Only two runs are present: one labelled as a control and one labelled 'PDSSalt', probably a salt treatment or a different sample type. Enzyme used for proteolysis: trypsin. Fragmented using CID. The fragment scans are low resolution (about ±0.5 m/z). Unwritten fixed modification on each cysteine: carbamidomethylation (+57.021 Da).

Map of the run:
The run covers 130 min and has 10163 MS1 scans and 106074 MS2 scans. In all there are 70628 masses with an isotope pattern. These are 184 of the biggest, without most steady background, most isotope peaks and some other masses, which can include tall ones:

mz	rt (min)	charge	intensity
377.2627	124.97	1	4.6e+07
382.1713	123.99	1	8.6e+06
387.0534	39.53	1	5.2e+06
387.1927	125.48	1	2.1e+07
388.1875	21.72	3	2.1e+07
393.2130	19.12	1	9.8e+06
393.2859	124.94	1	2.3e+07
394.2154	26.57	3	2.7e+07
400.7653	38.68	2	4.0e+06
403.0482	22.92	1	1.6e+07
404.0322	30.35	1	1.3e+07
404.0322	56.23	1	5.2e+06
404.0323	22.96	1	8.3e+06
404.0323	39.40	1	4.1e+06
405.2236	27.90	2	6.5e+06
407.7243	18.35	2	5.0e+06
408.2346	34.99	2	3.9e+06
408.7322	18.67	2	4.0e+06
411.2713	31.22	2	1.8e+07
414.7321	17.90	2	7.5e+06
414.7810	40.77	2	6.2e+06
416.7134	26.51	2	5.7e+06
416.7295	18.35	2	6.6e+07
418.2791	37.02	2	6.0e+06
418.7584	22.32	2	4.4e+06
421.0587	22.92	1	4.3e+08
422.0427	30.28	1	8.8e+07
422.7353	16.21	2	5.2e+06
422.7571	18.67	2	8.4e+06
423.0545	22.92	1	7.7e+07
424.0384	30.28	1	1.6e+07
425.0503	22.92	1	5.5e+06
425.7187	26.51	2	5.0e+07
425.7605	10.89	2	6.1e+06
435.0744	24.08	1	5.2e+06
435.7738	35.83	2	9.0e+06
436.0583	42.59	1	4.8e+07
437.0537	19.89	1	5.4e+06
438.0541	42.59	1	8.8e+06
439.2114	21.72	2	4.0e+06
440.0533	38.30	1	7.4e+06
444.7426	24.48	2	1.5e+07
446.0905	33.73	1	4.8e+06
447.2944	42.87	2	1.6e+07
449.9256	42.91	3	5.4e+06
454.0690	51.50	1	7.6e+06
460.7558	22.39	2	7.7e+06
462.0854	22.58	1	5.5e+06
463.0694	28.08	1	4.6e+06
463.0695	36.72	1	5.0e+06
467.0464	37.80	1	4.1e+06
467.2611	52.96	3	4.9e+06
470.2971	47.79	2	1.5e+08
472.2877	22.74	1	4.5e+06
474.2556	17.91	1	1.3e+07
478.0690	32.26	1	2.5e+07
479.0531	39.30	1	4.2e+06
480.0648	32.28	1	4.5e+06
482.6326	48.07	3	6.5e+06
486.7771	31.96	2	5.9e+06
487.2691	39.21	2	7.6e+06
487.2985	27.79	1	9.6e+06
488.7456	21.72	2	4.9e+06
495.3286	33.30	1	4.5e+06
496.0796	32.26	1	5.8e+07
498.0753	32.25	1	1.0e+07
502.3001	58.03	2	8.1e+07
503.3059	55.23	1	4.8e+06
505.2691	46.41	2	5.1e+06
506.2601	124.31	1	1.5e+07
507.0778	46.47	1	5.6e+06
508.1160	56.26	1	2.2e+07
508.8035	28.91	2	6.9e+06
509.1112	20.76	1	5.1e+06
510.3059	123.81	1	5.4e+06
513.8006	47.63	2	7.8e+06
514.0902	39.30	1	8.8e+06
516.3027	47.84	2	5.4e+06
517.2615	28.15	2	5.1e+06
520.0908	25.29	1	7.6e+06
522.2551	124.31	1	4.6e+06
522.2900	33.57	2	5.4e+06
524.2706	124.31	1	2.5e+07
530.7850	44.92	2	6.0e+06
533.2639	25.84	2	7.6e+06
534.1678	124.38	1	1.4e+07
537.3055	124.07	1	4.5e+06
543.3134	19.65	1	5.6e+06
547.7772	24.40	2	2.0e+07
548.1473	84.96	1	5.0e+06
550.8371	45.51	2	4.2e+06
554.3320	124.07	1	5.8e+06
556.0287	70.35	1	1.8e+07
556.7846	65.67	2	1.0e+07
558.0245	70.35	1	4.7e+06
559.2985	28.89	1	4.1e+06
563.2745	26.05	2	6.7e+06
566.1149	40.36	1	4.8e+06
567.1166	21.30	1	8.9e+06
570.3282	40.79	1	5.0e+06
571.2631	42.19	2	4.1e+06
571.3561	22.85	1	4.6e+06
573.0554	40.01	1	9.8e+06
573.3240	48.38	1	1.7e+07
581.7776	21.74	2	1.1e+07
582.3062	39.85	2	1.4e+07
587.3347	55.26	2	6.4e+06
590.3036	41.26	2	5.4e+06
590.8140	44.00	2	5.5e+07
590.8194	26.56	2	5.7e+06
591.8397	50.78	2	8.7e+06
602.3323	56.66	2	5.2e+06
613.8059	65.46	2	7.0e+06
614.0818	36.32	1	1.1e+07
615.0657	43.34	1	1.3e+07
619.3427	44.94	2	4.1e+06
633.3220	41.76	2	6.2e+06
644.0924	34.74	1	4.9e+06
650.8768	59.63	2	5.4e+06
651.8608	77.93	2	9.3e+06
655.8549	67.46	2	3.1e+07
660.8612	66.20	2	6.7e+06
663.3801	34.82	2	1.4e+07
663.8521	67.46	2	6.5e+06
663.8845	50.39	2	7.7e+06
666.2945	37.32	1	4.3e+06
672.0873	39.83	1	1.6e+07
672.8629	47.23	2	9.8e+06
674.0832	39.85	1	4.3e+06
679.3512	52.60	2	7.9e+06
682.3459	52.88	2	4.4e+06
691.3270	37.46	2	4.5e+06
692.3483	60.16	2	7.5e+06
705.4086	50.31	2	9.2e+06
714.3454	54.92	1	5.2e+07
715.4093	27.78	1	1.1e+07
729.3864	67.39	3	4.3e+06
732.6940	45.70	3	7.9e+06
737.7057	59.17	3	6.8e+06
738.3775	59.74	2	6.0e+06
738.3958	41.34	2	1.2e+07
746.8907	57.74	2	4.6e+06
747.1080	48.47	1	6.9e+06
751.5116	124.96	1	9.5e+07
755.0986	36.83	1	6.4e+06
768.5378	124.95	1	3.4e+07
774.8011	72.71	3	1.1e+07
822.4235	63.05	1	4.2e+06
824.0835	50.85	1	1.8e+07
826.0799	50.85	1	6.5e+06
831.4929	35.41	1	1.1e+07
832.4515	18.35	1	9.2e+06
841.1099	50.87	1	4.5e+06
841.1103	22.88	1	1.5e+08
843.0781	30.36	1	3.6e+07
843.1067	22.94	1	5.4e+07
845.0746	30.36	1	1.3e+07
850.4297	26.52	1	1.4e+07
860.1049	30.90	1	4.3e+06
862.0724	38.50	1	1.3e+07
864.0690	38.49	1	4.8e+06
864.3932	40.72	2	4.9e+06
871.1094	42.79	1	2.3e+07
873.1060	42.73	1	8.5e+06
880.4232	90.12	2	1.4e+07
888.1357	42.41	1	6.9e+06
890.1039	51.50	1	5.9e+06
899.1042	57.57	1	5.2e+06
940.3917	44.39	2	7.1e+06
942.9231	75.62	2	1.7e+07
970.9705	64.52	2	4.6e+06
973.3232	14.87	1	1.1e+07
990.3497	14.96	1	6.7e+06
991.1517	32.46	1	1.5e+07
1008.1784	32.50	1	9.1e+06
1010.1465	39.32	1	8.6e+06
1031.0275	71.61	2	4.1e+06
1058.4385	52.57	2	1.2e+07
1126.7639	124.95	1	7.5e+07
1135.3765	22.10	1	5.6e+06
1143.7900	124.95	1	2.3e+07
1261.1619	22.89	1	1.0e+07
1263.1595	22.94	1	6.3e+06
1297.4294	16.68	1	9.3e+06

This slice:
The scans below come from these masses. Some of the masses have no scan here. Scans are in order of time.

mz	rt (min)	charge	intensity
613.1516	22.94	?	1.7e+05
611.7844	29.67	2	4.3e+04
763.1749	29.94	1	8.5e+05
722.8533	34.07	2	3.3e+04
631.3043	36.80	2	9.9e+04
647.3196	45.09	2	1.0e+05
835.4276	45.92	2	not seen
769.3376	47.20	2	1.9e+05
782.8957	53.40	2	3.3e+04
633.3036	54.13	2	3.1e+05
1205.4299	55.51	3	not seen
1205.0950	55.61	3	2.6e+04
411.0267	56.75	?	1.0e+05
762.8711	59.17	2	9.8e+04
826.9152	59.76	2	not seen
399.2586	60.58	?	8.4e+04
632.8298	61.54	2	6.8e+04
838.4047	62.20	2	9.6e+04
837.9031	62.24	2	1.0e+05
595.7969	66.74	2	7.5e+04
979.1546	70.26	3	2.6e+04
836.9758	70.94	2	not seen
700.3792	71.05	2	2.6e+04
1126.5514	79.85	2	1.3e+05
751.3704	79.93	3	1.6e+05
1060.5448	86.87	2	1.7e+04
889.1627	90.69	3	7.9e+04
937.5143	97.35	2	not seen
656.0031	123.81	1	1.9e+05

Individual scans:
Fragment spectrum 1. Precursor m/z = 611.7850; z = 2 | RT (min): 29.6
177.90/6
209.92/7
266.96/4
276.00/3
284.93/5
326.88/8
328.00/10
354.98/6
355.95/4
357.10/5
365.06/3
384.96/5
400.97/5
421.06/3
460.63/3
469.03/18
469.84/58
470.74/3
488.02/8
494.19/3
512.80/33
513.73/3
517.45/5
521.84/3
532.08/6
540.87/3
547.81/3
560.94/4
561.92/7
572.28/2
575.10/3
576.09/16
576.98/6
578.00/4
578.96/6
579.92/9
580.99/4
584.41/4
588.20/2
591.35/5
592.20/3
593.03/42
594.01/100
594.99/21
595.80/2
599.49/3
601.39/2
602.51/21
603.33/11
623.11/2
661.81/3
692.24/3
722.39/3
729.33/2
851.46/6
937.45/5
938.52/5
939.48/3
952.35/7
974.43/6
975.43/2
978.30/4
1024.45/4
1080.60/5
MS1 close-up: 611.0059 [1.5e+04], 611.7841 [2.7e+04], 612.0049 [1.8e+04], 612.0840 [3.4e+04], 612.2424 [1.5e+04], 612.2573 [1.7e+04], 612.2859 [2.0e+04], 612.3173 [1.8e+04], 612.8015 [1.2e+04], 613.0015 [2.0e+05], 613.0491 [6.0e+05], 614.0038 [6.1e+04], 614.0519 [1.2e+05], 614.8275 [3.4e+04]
First choice: AAGATEEVESMK
Chance of being right: 0.99
Fragment matches: 365.06 (y3) | 494.19 (y4) | 576.09 (y11²⁺ or y5-NH3) | 593.03 (y5) | 602.51 (prec-H2O²⁺) | 722.39 (y6) | 729.33 (b8) | 851.46 (y7) | 952.35 (y8)

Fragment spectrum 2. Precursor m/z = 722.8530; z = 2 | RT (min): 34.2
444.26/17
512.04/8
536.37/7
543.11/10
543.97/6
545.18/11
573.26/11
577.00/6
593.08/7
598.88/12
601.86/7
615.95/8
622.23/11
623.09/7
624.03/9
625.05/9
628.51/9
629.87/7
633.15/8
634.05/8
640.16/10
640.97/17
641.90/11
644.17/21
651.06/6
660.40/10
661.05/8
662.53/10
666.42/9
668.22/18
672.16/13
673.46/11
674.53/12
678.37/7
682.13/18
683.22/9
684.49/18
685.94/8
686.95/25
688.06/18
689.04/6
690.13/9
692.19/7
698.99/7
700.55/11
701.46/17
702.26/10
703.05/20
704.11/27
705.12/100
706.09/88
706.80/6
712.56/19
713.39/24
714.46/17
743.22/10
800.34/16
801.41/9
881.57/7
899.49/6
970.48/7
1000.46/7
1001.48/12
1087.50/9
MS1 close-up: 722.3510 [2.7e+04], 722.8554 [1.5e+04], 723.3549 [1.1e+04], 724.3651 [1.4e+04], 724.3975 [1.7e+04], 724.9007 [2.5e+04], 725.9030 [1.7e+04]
First choice: DADTAAVVQEPEAK at M+1
Chance of being right: 0.90
Fragment matches: 444.26 (y4) | 545.18 (b6) | 573.26 (y5) | 644.17 (b7) | 701.46 (y6) | 713.39 (prec-H2O²⁺) | 800.34 (y7) | 801.41 (y7 13C) | 881.57 (y8-H2O) | 899.49 (y8) | 970.48 (y9) | 1000.46 (b10)

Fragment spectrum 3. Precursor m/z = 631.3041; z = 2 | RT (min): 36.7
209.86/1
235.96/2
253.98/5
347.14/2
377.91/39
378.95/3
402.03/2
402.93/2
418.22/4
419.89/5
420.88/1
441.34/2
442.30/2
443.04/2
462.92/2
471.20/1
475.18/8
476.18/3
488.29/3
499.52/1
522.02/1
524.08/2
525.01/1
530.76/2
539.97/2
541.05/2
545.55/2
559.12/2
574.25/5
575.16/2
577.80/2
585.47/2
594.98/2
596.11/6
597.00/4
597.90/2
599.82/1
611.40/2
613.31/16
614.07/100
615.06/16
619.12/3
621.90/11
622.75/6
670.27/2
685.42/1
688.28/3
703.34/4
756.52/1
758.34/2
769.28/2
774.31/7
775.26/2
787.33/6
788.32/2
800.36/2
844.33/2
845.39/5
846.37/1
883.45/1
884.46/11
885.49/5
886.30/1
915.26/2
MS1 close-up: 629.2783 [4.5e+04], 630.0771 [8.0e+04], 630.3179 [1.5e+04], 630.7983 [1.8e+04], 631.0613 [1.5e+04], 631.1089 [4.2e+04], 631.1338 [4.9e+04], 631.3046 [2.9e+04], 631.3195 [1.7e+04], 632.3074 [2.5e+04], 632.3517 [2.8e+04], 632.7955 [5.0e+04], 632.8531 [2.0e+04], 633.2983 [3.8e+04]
First choice: TSDLAAEVGADGR
Chance of being right: 0.99
Fragment matches: 418.22 (y4) | 475.18 (y5) | 476.18 (y5 13C) | 488.29 (b5) | 574.25 (y6) | 575.16 (y6 13C) | 688.28 (b7) | 703.34 (y7) | 774.31 (y8) | 775.26 (y8 13C) | 787.33 (b8) | 788.32 (b8 13C) | 844.33 (b9) | 845.39 (y9) | 846.37 (y9 13C)

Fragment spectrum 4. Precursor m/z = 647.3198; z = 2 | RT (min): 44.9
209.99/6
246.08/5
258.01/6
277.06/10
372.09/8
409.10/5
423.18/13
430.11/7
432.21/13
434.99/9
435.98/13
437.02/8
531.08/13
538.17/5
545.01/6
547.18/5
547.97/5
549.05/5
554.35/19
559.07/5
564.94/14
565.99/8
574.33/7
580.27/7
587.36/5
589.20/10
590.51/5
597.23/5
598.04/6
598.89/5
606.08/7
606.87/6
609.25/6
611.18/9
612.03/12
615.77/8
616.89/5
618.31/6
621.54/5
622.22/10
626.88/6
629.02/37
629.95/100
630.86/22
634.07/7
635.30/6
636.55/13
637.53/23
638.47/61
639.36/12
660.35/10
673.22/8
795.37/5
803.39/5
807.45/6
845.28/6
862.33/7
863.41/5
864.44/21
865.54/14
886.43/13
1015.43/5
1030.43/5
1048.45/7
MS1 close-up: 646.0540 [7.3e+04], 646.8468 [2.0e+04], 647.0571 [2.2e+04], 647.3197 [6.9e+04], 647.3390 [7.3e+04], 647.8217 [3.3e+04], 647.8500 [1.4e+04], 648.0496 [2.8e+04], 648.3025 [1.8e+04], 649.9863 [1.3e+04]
First choice: ADNEGFEVSVVK
Chance of being right: 0.99
Fragment matches: 246.08 (y2) | 430.11 (b4) | 432.21 (y4) | 531.08 (y5) | 554.35 (y10²⁺) | 612.03 (y11²⁺) | 634.07 (b6) | 638.47 (prec-H2O²⁺) | 660.35 (y6) | 807.45 (y7) | 845.28 (b8-NH3) | 862.33 (b8) | 864.44 (y8) | 865.54 (y8 13C) | 1030.43 (b10-H2O) | 1048.45 (b10)

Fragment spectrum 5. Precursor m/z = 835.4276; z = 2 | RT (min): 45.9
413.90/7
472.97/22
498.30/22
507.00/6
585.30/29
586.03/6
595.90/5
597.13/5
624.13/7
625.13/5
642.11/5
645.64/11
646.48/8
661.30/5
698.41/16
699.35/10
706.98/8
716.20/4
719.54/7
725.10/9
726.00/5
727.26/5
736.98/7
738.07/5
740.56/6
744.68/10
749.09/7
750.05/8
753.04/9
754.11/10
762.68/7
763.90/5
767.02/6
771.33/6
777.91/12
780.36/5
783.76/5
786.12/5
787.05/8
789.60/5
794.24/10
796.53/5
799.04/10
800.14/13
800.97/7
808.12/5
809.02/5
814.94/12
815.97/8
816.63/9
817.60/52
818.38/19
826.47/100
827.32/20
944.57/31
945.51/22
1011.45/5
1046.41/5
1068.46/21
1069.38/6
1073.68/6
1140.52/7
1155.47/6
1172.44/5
First choice: QQTGDENAQLSPILR
Chance of being right: 0.99
Fragment matches: 498.30 (y4) | 585.30 (y5) | 642.11 (b6-NH3) | 698.41 (y6) | 1011.45 (y9) | 1068.46 (b10-NH3) | 1069.38 (b10-NH3 13C) | 1140.52 (y10) | 1155.47 (b11-NH3) | 1172.44 (b11)

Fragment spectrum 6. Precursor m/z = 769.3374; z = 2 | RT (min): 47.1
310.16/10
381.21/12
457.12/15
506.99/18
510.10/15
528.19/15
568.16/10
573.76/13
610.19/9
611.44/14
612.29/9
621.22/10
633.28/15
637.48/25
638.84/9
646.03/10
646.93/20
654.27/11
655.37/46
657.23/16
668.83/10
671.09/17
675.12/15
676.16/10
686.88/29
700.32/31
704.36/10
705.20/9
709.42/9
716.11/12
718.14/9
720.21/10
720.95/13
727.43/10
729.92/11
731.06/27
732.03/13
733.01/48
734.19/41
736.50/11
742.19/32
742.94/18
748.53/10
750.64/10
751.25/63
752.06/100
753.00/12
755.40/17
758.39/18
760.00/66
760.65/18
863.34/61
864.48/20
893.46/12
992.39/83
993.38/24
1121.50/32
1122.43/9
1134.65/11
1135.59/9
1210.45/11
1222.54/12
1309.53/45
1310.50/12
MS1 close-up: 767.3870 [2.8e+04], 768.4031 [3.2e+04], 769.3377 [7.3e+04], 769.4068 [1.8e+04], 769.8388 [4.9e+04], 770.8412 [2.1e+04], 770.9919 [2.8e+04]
First choice: EVSTEEYNEFYK
Chance of being right: 0.99
Fragment matches: 310.16 (y2) | 457.12 (y3) | 528.19 (b5-H2O) | 655.37 (y10²⁺) | 657.23 (b6-H2O) | 675.12 (b6) | 700.32 (y5) | 760.00 (prec-H2O²⁺) | 863.34 (y6) | 864.48 (y6 13C) | 992.39 (y7) | 993.38 (y7 13C) | 1121.50 (y8) | 1122.43 (y8 13C) | 1210.45 (b10-H2O) | 1222.54 (y9) | 1309.53 (y10) | 1310.50 (y10 13C)

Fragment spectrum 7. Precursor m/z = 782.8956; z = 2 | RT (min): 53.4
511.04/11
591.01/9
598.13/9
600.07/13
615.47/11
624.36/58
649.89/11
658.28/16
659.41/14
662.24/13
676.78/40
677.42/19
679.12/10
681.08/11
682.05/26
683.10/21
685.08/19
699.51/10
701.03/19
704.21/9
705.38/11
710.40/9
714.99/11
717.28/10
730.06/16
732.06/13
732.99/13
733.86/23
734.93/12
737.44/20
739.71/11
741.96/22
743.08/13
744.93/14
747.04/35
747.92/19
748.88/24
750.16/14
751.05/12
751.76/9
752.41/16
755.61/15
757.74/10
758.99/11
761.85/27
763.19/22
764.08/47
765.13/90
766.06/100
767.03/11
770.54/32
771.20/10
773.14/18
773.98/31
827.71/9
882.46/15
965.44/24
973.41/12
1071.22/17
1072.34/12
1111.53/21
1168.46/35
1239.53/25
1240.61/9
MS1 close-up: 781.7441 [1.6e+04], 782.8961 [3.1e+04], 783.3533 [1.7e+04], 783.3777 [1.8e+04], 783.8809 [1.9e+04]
First choice: VLLAGGGDGDYADTLK
Chance of being right: 0.90
Fragment matches: 676.78 (y14²⁺) | 710.40 (y6) | 773.98 (prec-H2O²⁺) | 882.46 (y8) | 1111.53 (y11) | 1168.46 (y12) | 1239.53 (y13) | 1240.61 (y13 13C)

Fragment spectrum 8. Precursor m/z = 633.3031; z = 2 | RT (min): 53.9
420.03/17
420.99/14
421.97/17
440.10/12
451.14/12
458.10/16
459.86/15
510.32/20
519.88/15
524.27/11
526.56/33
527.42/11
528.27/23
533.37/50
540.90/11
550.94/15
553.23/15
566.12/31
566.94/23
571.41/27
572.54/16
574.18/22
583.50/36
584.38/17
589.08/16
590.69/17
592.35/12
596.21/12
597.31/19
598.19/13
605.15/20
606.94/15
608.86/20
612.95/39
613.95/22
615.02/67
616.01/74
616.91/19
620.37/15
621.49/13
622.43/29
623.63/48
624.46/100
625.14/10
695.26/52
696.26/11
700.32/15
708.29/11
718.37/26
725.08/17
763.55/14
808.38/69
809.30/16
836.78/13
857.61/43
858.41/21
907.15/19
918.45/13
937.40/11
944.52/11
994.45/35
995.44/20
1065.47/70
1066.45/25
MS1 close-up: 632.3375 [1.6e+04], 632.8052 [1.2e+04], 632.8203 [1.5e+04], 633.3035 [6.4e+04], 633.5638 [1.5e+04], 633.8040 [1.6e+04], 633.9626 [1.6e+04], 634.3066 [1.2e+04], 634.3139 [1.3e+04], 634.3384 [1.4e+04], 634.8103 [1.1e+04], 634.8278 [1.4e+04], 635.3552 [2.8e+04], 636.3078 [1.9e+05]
First choice: VTAGELEDEFR
Chance of being right: 0.99
Fragment matches: 451.14 (y3) | 533.37 (y9²⁺) | 566.12 (y4) | 624.46 (prec-H2O²⁺) | 695.26 (y5) | 696.26 (y5 13C) | 700.32 (b7) | 808.38 (y6) | 809.30 (y6 13C) | 937.40 (y7) | 994.45 (y8) | 995.44 (y8 13C) | 1065.47 (y9) | 1066.45 (y9 13C)

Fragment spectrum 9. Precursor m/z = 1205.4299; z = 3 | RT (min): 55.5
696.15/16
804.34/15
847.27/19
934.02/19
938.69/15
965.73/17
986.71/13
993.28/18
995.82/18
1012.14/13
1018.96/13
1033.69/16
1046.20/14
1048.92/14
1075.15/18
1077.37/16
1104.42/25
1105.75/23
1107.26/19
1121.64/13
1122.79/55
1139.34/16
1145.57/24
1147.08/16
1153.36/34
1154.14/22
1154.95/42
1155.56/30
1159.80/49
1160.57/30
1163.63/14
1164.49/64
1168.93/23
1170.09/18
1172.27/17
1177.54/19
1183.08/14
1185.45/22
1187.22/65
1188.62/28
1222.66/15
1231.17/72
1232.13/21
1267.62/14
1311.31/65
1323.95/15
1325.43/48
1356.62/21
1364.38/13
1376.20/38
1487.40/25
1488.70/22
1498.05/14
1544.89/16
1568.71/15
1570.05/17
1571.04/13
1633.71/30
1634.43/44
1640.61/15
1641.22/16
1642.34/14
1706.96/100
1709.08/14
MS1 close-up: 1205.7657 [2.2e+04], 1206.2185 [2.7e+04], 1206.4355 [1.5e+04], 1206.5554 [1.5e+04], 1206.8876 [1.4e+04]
First choice: CGEQGSNMECPNNLCCSQYGYCGMGGDYCGK at M+1
Chance of being right: 0.85
Fragment matches: 847.27 (b8-NH3) | 993.28 (b9) | 1012.14 (y17²⁺) | 1104.42 (y10) | 1145.57 (b19²⁺) | 1153.36 (b10) | 1231.17 (y21²⁺) | 1267.62 (y11) | 1311.31 (y22²⁺) | 1364.38 (b12) | 1487.40 (y13) | 1498.05 (y25²⁺) | 1570.05 (y27²⁺) | 1634.43 (y28²⁺)

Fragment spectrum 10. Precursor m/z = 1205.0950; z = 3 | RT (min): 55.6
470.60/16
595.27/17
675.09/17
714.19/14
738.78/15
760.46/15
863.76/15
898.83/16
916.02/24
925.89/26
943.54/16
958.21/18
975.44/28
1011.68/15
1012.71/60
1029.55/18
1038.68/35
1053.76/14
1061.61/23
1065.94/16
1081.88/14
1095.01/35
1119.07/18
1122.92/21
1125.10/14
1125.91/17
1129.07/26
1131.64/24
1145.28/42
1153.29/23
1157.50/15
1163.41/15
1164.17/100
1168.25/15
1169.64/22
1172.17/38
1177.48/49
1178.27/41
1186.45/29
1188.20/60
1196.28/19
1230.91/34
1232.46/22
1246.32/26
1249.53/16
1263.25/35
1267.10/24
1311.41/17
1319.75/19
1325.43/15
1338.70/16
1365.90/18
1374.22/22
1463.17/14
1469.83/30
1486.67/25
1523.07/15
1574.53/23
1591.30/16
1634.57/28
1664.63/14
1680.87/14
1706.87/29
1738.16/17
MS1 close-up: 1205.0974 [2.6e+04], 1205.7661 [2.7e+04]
First choice: CGEQGSNMECPNNLCCSQYGYCGMGGDYCGK
Chance of being right: 0.60
Fragment matches: 1125.91 (y19²⁺) | 1145.28 (b19²⁺) | 1153.29 (b10) | 1230.91 (y21²⁺) | 1232.46 (b11-H2O) | 1249.53 (y11-H2O) | 1311.41 (y22²⁺) | 1486.67 (b26²⁺) | 1574.53 (b14-NH3) | 1634.57 (y28²⁺)

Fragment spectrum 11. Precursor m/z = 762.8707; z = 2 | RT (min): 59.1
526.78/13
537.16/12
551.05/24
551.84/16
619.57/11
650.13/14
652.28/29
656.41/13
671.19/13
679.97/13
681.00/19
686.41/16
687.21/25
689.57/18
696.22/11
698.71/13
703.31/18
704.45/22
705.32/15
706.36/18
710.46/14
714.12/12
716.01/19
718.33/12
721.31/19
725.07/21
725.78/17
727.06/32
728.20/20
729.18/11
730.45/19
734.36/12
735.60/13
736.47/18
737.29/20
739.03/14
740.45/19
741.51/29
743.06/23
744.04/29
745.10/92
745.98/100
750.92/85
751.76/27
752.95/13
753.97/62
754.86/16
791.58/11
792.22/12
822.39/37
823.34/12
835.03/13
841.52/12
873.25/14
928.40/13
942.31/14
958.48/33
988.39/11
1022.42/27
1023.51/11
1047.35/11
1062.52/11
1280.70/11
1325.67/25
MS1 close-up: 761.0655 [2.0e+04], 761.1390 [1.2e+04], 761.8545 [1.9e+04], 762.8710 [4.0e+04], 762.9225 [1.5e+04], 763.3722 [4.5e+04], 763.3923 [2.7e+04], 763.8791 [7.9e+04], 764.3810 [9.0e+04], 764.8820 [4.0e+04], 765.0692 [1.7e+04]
First choice: AQGDMSLAVDYLNK
Chance of being right: 0.99
Fragment matches: 537.16 (y4) | 652.28 (y5) | 703.31 (b7) | 734.36 (y6-NH3) | 753.97 (prec-H2O²⁺) | 822.39 (y7) | 823.34 (y7 13C) | 873.25 (b9) | 988.39 (b10) | 1022.42 (y9) | 1023.51 (y9 13C) | 1325.67 (y12)

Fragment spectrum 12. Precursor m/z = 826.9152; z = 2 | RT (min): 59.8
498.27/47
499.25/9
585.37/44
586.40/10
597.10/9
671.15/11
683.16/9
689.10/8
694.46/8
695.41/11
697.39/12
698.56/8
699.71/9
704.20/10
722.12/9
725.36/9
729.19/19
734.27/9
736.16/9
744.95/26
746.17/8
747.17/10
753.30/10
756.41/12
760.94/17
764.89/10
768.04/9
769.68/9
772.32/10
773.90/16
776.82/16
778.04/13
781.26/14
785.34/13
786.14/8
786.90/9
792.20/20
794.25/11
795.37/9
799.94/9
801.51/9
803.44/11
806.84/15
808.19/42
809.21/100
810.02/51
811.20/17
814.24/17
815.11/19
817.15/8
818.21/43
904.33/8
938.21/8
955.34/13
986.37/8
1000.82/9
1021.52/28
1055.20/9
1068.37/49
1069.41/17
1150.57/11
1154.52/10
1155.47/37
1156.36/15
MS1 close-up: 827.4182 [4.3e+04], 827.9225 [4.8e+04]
Compared with scan 5, the neutral mass is about 17.02 Da lighter. The peaks in common include scan 5's y4 and y5. Moved by the same mass: scan 5's b11 to 1155.47.
First choice: [Gln->pyro-Glu]-QQTGDENAQLSPILR
Chance of being right: 0.90
Fragment matches: 498.27 (y4) | 499.25 (y4 13C) | 585.37 (y5) | 586.40 (y5 13C) | 809.21 (b8-H2O) | 810.02 (b8-H2O 13C) | 818.21 (prec-H2O²⁺) | 938.21 (b9-NH3) | 955.34 (b9) | 1068.37 (b10) | 1069.41 (b10 13C) | 1155.47 (b11) | 1156.36 (b11 13C)

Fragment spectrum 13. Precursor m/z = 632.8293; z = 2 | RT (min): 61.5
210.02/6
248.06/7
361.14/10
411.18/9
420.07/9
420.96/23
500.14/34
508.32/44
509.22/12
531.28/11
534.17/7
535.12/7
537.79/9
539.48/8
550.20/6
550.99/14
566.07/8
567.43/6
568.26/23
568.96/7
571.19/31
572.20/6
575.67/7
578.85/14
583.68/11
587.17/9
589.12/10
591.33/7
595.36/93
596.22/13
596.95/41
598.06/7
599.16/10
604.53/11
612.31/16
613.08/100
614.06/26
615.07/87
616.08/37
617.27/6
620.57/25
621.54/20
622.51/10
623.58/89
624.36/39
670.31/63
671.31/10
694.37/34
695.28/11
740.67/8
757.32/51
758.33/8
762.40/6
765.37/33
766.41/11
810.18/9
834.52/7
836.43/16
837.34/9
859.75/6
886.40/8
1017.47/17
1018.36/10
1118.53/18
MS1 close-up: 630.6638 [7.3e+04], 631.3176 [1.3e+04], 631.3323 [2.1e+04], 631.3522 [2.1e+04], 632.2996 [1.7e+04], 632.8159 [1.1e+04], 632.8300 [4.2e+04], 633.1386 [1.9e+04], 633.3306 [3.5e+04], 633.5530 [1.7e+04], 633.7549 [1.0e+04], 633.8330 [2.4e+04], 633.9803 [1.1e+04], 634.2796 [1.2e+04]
First choice: [Acetyl]-SGGGQAAVSFLTK
Chance of being right: 0.99
Fragment matches: 248.06 (y2) | 361.14 (y3) | 411.18 (b5-H2O) | 500.14 (b6) | 508.32 (y4) | 509.22 (y4 13C) | 568.26 (y12²⁺) | 571.19 (b7) | 572.20 (b7 13C) | 595.36 (y5) | 596.22 (y5 13C) | 623.58 (prec-H2O²⁺) | 670.31 (b8) | 671.31 (b8 13C) | 694.37 (y6) | 695.28 (y6 13C) | 757.32 (b9) | 758.33 (b9 13C) | 765.37 (y7) | 766.41 (y7 13C) | 836.43 (y8) | 837.34 (y8 13C) | 886.40 (b10-H2O) | 1017.47 (b11) | 1018.36 (b11 13C) | 1118.53 (b12)

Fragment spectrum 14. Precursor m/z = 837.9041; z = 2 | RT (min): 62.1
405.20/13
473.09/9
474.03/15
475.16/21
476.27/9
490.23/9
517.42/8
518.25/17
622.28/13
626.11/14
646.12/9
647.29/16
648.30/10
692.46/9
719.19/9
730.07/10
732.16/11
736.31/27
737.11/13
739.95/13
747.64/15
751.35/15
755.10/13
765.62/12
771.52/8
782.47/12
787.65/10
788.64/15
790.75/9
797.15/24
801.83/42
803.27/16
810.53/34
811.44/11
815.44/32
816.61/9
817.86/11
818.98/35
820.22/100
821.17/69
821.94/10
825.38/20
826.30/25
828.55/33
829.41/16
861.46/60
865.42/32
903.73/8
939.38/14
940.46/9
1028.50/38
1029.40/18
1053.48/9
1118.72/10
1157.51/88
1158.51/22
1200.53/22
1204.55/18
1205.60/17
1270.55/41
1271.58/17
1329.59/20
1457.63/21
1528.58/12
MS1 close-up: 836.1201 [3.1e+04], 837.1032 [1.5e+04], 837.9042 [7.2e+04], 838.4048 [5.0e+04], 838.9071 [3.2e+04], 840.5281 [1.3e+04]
First choice: GYALIEYENFEQAK
Chance of being right: 0.99
Fragment matches: 405.20 (b4) | 475.16 (y4) | 476.27 (y4 13C) | 490.23 (a5) | 518.25 (b5) | 622.28 (y5) | 647.29 (b6) | 692.46 (y11²⁺) | 736.31 (y6) | 810.53 (b7) | 811.44 (b7 13C) | 828.55 (prec-H2O²⁺) | 865.42 (y7) | 939.38 (b8) | 940.46 (b8 13C) | 1028.50 (y8) | 1029.40 (y8 13C) | 1053.48 (b9) | 1157.51 (y9) | 1158.51 (y9 13C) | 1200.53 (b10) | 1270.55 (y10) | 1271.58 (y10 13C) | 1329.59 (b11) | 1457.63 (b12) | 1528.58 (b13)

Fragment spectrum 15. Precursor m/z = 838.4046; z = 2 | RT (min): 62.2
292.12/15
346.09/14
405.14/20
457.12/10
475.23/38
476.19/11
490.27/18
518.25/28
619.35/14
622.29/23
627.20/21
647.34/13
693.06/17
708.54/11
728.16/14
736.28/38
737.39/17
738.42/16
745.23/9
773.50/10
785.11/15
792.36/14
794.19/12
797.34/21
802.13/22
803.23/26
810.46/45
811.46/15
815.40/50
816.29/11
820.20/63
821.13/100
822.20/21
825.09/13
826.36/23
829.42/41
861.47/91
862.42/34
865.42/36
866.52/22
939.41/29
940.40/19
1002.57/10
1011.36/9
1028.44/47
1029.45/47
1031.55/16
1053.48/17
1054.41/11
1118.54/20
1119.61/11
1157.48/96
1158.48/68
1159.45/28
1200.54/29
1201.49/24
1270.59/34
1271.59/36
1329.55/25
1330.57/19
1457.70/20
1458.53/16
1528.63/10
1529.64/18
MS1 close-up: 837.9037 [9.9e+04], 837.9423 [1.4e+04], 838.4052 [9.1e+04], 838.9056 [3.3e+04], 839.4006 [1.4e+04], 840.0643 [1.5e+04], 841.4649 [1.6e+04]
First choice: GYALIEYENFEQAK at M+1
Chance of being right: 0.99
Fragment matches: 292.12 (b3) | 346.09 (y3) | 405.14 (b4) | 457.12 (y4-H2O) | 475.23 (y4) | 476.19 (y4 13C) | 490.27 (a5) | 518.25 (b5) | 619.35 (a6) | 622.29 (y5) | 647.34 (b6) | 736.28 (y6) | 737.39 (y6 13C) | 792.36 (b7-H2O) | 810.46 (b7) | 811.46 (b7 13C) | 865.42 (y7) | 866.52 (y7 13C) | 939.41 (b8) | 940.40 (b8 13C) | 1028.44 (y8) | 1053.48 (b9) | 1054.41 (b9 13C) | 1157.48 (y9) | 1158.48 (y9 13C) | 1200.54 (b10) | 1201.49 (b10 13C) | 1270.59 (y10) | 1329.55 (b11) | 1330.57 (b11 13C) | 1457.70 (b12) | 1458.53 (b12 13C) | 1528.63 (b13)

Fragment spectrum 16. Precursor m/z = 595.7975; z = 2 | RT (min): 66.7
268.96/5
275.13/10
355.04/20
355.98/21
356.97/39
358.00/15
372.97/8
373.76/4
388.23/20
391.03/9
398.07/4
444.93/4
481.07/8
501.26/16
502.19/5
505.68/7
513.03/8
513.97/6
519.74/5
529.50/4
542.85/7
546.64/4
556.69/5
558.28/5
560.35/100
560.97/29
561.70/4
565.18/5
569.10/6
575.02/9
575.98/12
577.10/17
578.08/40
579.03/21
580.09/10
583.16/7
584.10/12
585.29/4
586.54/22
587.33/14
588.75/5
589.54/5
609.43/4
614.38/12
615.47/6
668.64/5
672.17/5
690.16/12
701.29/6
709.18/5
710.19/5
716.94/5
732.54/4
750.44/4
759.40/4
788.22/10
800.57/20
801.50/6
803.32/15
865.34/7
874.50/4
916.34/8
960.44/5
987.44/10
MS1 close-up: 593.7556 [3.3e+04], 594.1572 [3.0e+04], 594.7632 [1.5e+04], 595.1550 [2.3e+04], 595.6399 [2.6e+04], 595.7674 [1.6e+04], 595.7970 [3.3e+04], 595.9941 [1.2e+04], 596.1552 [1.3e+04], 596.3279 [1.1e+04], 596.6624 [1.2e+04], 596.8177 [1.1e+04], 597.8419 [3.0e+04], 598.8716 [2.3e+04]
First choice: DDCWLIIAGK
Chance of being right: 0.99
Fragment matches: 275.13 (y3) | 372.97 (b3-H2O) | 388.23 (y4) | 391.03 (b3) | 501.26 (y5) | 502.19 (y5 13C) | 577.10 (b4) | 614.38 (y6) | 615.47 (y6 13C) | 672.17 (b5-H2O) | 690.16 (b5) | 800.57 (y7) | 801.50 (y7 13C) | 803.32 (b6) | 916.34 (b7) | 960.44 (y8) | 987.44 (b8)

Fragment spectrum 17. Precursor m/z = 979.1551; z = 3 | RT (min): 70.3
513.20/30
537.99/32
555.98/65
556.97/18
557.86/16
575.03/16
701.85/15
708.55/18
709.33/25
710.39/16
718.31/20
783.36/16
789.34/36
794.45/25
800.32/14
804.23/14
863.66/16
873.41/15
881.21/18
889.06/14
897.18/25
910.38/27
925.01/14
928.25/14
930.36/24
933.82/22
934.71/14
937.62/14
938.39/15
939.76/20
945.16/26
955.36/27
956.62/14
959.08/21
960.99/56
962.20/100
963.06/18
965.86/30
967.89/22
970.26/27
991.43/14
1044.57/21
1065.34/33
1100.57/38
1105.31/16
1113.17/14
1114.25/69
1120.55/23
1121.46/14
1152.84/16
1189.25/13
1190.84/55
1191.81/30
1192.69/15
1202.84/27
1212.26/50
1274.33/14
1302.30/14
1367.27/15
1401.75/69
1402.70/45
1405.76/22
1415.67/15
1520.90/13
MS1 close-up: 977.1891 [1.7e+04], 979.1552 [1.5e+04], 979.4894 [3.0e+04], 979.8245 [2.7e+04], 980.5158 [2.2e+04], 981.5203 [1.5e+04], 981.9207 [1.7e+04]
First choice: AAAADIPVPQVEATADPVVETTADAAAGDAK
Chance of being right: 0.90
Fragment matches: 513.20 (b6) | 708.55 (y15²⁺) | 709.33 (b8) | 718.31 (y8) | 789.34 (y9) | 873.41 (y10-NH3) | 991.43 (y11) | 1065.34 (y22²⁺ or b22-H2O²⁺) | 1100.57 (b23-H2O²⁺) | 1114.25 (y23²⁺) | 1120.55 (y12) | 1121.46 (y12 13C) | 1202.84 (b25²⁺) | 1212.26 (y25²⁺) | 1302.30 (b28²⁺) | 1405.76 (b15) | 1415.67 (y15) | 1520.90 (b16)

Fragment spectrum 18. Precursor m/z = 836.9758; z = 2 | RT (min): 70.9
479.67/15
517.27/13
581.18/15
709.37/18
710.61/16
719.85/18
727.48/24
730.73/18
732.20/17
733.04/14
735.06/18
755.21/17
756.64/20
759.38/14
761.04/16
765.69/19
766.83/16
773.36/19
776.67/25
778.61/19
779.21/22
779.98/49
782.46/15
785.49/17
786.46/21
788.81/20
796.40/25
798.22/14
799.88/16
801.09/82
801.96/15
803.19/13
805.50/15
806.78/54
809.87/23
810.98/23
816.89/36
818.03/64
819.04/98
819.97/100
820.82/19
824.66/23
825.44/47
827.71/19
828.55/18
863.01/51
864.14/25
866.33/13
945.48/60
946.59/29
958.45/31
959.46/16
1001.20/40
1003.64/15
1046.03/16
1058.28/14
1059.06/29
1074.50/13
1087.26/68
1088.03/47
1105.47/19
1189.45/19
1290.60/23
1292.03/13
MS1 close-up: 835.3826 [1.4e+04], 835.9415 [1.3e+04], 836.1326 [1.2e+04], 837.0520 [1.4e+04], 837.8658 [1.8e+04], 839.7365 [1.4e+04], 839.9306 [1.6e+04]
First choice: IGLVSQEPALFAASIR at M+1
Chance of being right: 0.40
Fragment matches: 517.27 (y5) | 709.37 (b7-H2O) | 727.48 (b7) | 779.98 (y15²⁺) | 824.66 (b8) | 827.71 (prec-H2O²⁺) | 945.48 (y9) | 946.59 (y9 13C) | 1074.50 (y10)

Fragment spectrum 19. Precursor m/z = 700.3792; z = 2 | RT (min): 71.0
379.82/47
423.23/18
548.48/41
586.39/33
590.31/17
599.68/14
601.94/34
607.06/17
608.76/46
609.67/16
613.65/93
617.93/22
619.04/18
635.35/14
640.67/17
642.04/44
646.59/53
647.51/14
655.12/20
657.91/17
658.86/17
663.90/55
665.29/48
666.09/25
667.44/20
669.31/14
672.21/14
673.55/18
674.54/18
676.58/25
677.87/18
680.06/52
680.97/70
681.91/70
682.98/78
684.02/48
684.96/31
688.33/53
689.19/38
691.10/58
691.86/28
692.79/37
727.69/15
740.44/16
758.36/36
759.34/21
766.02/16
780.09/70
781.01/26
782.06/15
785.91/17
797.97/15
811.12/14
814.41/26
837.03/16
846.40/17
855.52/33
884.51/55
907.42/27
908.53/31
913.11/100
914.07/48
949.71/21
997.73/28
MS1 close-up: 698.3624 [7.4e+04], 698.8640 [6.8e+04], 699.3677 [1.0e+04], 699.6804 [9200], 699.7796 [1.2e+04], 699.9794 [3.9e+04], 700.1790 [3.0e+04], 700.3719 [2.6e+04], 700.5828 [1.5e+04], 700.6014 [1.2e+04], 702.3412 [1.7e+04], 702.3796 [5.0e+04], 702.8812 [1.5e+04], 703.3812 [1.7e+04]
First choice: unknown

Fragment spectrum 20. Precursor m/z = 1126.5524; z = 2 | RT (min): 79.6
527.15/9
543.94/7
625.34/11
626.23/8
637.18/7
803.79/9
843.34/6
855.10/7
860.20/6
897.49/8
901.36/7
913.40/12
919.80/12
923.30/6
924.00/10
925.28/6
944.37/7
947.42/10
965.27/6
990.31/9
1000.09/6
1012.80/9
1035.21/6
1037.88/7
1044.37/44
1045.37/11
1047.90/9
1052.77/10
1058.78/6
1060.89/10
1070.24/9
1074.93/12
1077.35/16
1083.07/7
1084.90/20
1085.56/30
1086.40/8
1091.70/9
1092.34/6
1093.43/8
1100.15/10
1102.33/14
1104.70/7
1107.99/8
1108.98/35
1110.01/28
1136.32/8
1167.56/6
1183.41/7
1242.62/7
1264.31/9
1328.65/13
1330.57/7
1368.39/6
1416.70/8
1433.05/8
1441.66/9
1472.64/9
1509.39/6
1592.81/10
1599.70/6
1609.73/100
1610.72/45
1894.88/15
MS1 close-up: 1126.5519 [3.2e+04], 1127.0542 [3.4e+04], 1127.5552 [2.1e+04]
First choice: NPFGQVPALQDGDLYVFESR
Chance of being right: 0.90
Fragment matches: 527.15 (b5-NH3) | 625.34 (b6-H2O) | 637.18 (y5) | 855.10 (y15²⁺) | 913.40 (y7) | 947.42 (y17²⁺) | 1052.77 (b10) | 1085.56 (y9) | 1086.40 (y9 13C) | 1167.56 (b11) | 1183.41 (y10-NH3) | 1328.65 (y11) | 1441.66 (y12) | 1592.81 (y14-NH3) | 1609.73 (y14) | 1610.72 (y14 13C)

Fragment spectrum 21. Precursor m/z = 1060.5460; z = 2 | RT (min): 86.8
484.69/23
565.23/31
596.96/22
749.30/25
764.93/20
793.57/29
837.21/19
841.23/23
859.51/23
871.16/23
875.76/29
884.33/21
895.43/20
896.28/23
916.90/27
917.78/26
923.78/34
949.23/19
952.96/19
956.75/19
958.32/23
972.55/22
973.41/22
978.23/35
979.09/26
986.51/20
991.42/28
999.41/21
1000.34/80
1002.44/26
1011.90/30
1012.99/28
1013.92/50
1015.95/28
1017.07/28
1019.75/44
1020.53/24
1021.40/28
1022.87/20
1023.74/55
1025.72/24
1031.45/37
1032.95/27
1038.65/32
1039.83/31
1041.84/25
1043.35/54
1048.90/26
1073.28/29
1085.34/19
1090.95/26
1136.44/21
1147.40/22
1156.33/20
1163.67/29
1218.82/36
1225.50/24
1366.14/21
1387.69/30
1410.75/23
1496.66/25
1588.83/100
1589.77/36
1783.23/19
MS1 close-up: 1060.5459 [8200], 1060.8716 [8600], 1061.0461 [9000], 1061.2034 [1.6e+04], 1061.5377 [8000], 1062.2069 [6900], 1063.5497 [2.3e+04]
First choice: TSASGQPTLEELLDIYNIR
Chance of being right: 0.90
Fragment matches: 565.23 (y4) | 793.57 (y6) | 972.55 (b10) | 1019.75 (y8) | 1588.83 (y13) | 1589.77 (y13 13C)

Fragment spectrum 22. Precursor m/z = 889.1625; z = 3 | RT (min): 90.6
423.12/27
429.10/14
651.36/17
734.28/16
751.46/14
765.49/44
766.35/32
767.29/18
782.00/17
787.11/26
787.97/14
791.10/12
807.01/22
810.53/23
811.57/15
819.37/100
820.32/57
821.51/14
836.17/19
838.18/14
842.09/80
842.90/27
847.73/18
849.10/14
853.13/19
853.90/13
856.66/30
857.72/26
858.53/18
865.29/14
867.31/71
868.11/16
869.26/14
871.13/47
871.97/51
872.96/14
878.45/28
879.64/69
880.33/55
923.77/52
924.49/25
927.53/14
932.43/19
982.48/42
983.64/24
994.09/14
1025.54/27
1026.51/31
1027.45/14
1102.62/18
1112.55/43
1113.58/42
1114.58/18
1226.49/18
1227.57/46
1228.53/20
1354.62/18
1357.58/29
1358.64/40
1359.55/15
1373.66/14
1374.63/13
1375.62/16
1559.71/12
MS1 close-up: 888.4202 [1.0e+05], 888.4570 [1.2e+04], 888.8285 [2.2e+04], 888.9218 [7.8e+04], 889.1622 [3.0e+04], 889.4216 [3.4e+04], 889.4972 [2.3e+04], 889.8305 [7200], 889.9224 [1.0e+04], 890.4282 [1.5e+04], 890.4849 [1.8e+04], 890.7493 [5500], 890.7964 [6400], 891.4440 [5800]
First choice: ISTPTAQLGLPELQLGIIPGFGGTQR at M+1
Chance of being right: 0.60
Fragment matches: 782.00 (b15²⁺) | 810.53 (b16²⁺) | 819.37 (y8) | 820.32 (y8 13C) | 842.09 (y16²⁺) | 867.31 (b17²⁺) | 923.77 (b18²⁺) | 932.43 (y9) | 982.48 (b10) | 1102.62 (y11)

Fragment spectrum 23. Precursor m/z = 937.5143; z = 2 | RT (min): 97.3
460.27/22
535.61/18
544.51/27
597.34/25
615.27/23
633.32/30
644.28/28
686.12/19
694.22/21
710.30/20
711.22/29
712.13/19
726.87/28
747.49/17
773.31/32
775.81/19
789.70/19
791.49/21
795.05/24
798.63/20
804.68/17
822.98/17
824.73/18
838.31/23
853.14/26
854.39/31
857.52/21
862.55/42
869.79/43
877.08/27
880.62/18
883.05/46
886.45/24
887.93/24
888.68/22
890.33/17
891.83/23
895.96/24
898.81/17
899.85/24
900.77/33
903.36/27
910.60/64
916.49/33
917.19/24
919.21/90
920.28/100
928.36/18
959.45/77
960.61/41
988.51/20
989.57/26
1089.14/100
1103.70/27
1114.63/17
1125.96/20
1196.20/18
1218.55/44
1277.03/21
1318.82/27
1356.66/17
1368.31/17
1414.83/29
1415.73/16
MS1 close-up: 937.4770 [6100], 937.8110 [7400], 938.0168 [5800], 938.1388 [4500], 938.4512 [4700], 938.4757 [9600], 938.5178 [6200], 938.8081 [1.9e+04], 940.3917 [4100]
First choice: VLEYLAAEVLELAGNAAK
Chance of being right: 0.30
Fragment matches: 460.27 (y5) | 644.28 (y7) | 773.31 (y8) | 886.45 (y9) | 887.93 (y17²⁺) | 928.36 (prec-H2O²⁺) | 988.51 (b9) | 1114.63 (y11) | 1414.83 (b13) | 1415.73 (b13 13C)

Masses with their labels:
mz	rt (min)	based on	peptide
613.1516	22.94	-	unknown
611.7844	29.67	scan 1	AAGATEEVESMK
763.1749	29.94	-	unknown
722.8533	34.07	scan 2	DADTAAVVQEPEAK at M+1
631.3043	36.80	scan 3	TSDLAAEVGADGR
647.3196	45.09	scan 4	ADNEGFEVSVVK
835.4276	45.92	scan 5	QQTGDENAQLSPILR
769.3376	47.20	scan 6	EVSTEEYNEFYK
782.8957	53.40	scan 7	VLLAGGGDGDYADTLK
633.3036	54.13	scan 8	VTAGELEDEFR
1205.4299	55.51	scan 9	CGEQGSNMECPNNLCCSQYGYCGMGGDYCGK at M+1
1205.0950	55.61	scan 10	CGEQGSNMECPNNLCCSQYGYCGMGGDYCGK (uncertain)
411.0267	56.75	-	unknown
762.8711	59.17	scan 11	AQGDMSLAVDYLNK
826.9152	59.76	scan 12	[Gln->pyro-Glu]-QQTGDENAQLSPILR
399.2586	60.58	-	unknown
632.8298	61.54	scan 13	[Acetyl]-SGGGQAAVSFLTK
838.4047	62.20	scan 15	GYALIEYENFEQAK at M+1
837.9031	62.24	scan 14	GYALIEYENFEQAK
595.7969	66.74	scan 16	DDCWLIIAGK
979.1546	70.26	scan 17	AAAADIPVPQVEATADPVVETTADAAAGDAK
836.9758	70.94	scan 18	IGLVSQEPALFAASIR at M+1 (only a guess)
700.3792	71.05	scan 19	unknown
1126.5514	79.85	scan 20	NPFGQVPALQDGDLYVFESR
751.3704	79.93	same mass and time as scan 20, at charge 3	NPFGQVPALQDGDLYVFESR
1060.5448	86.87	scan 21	TSASGQPTLEELLDIYNIR
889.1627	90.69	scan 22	ISTPTAQLGLPELQLGIIPGFGGTQR at M+1 (uncertain)
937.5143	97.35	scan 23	VLEYLAAEVLELAGNAAK (only a guess)
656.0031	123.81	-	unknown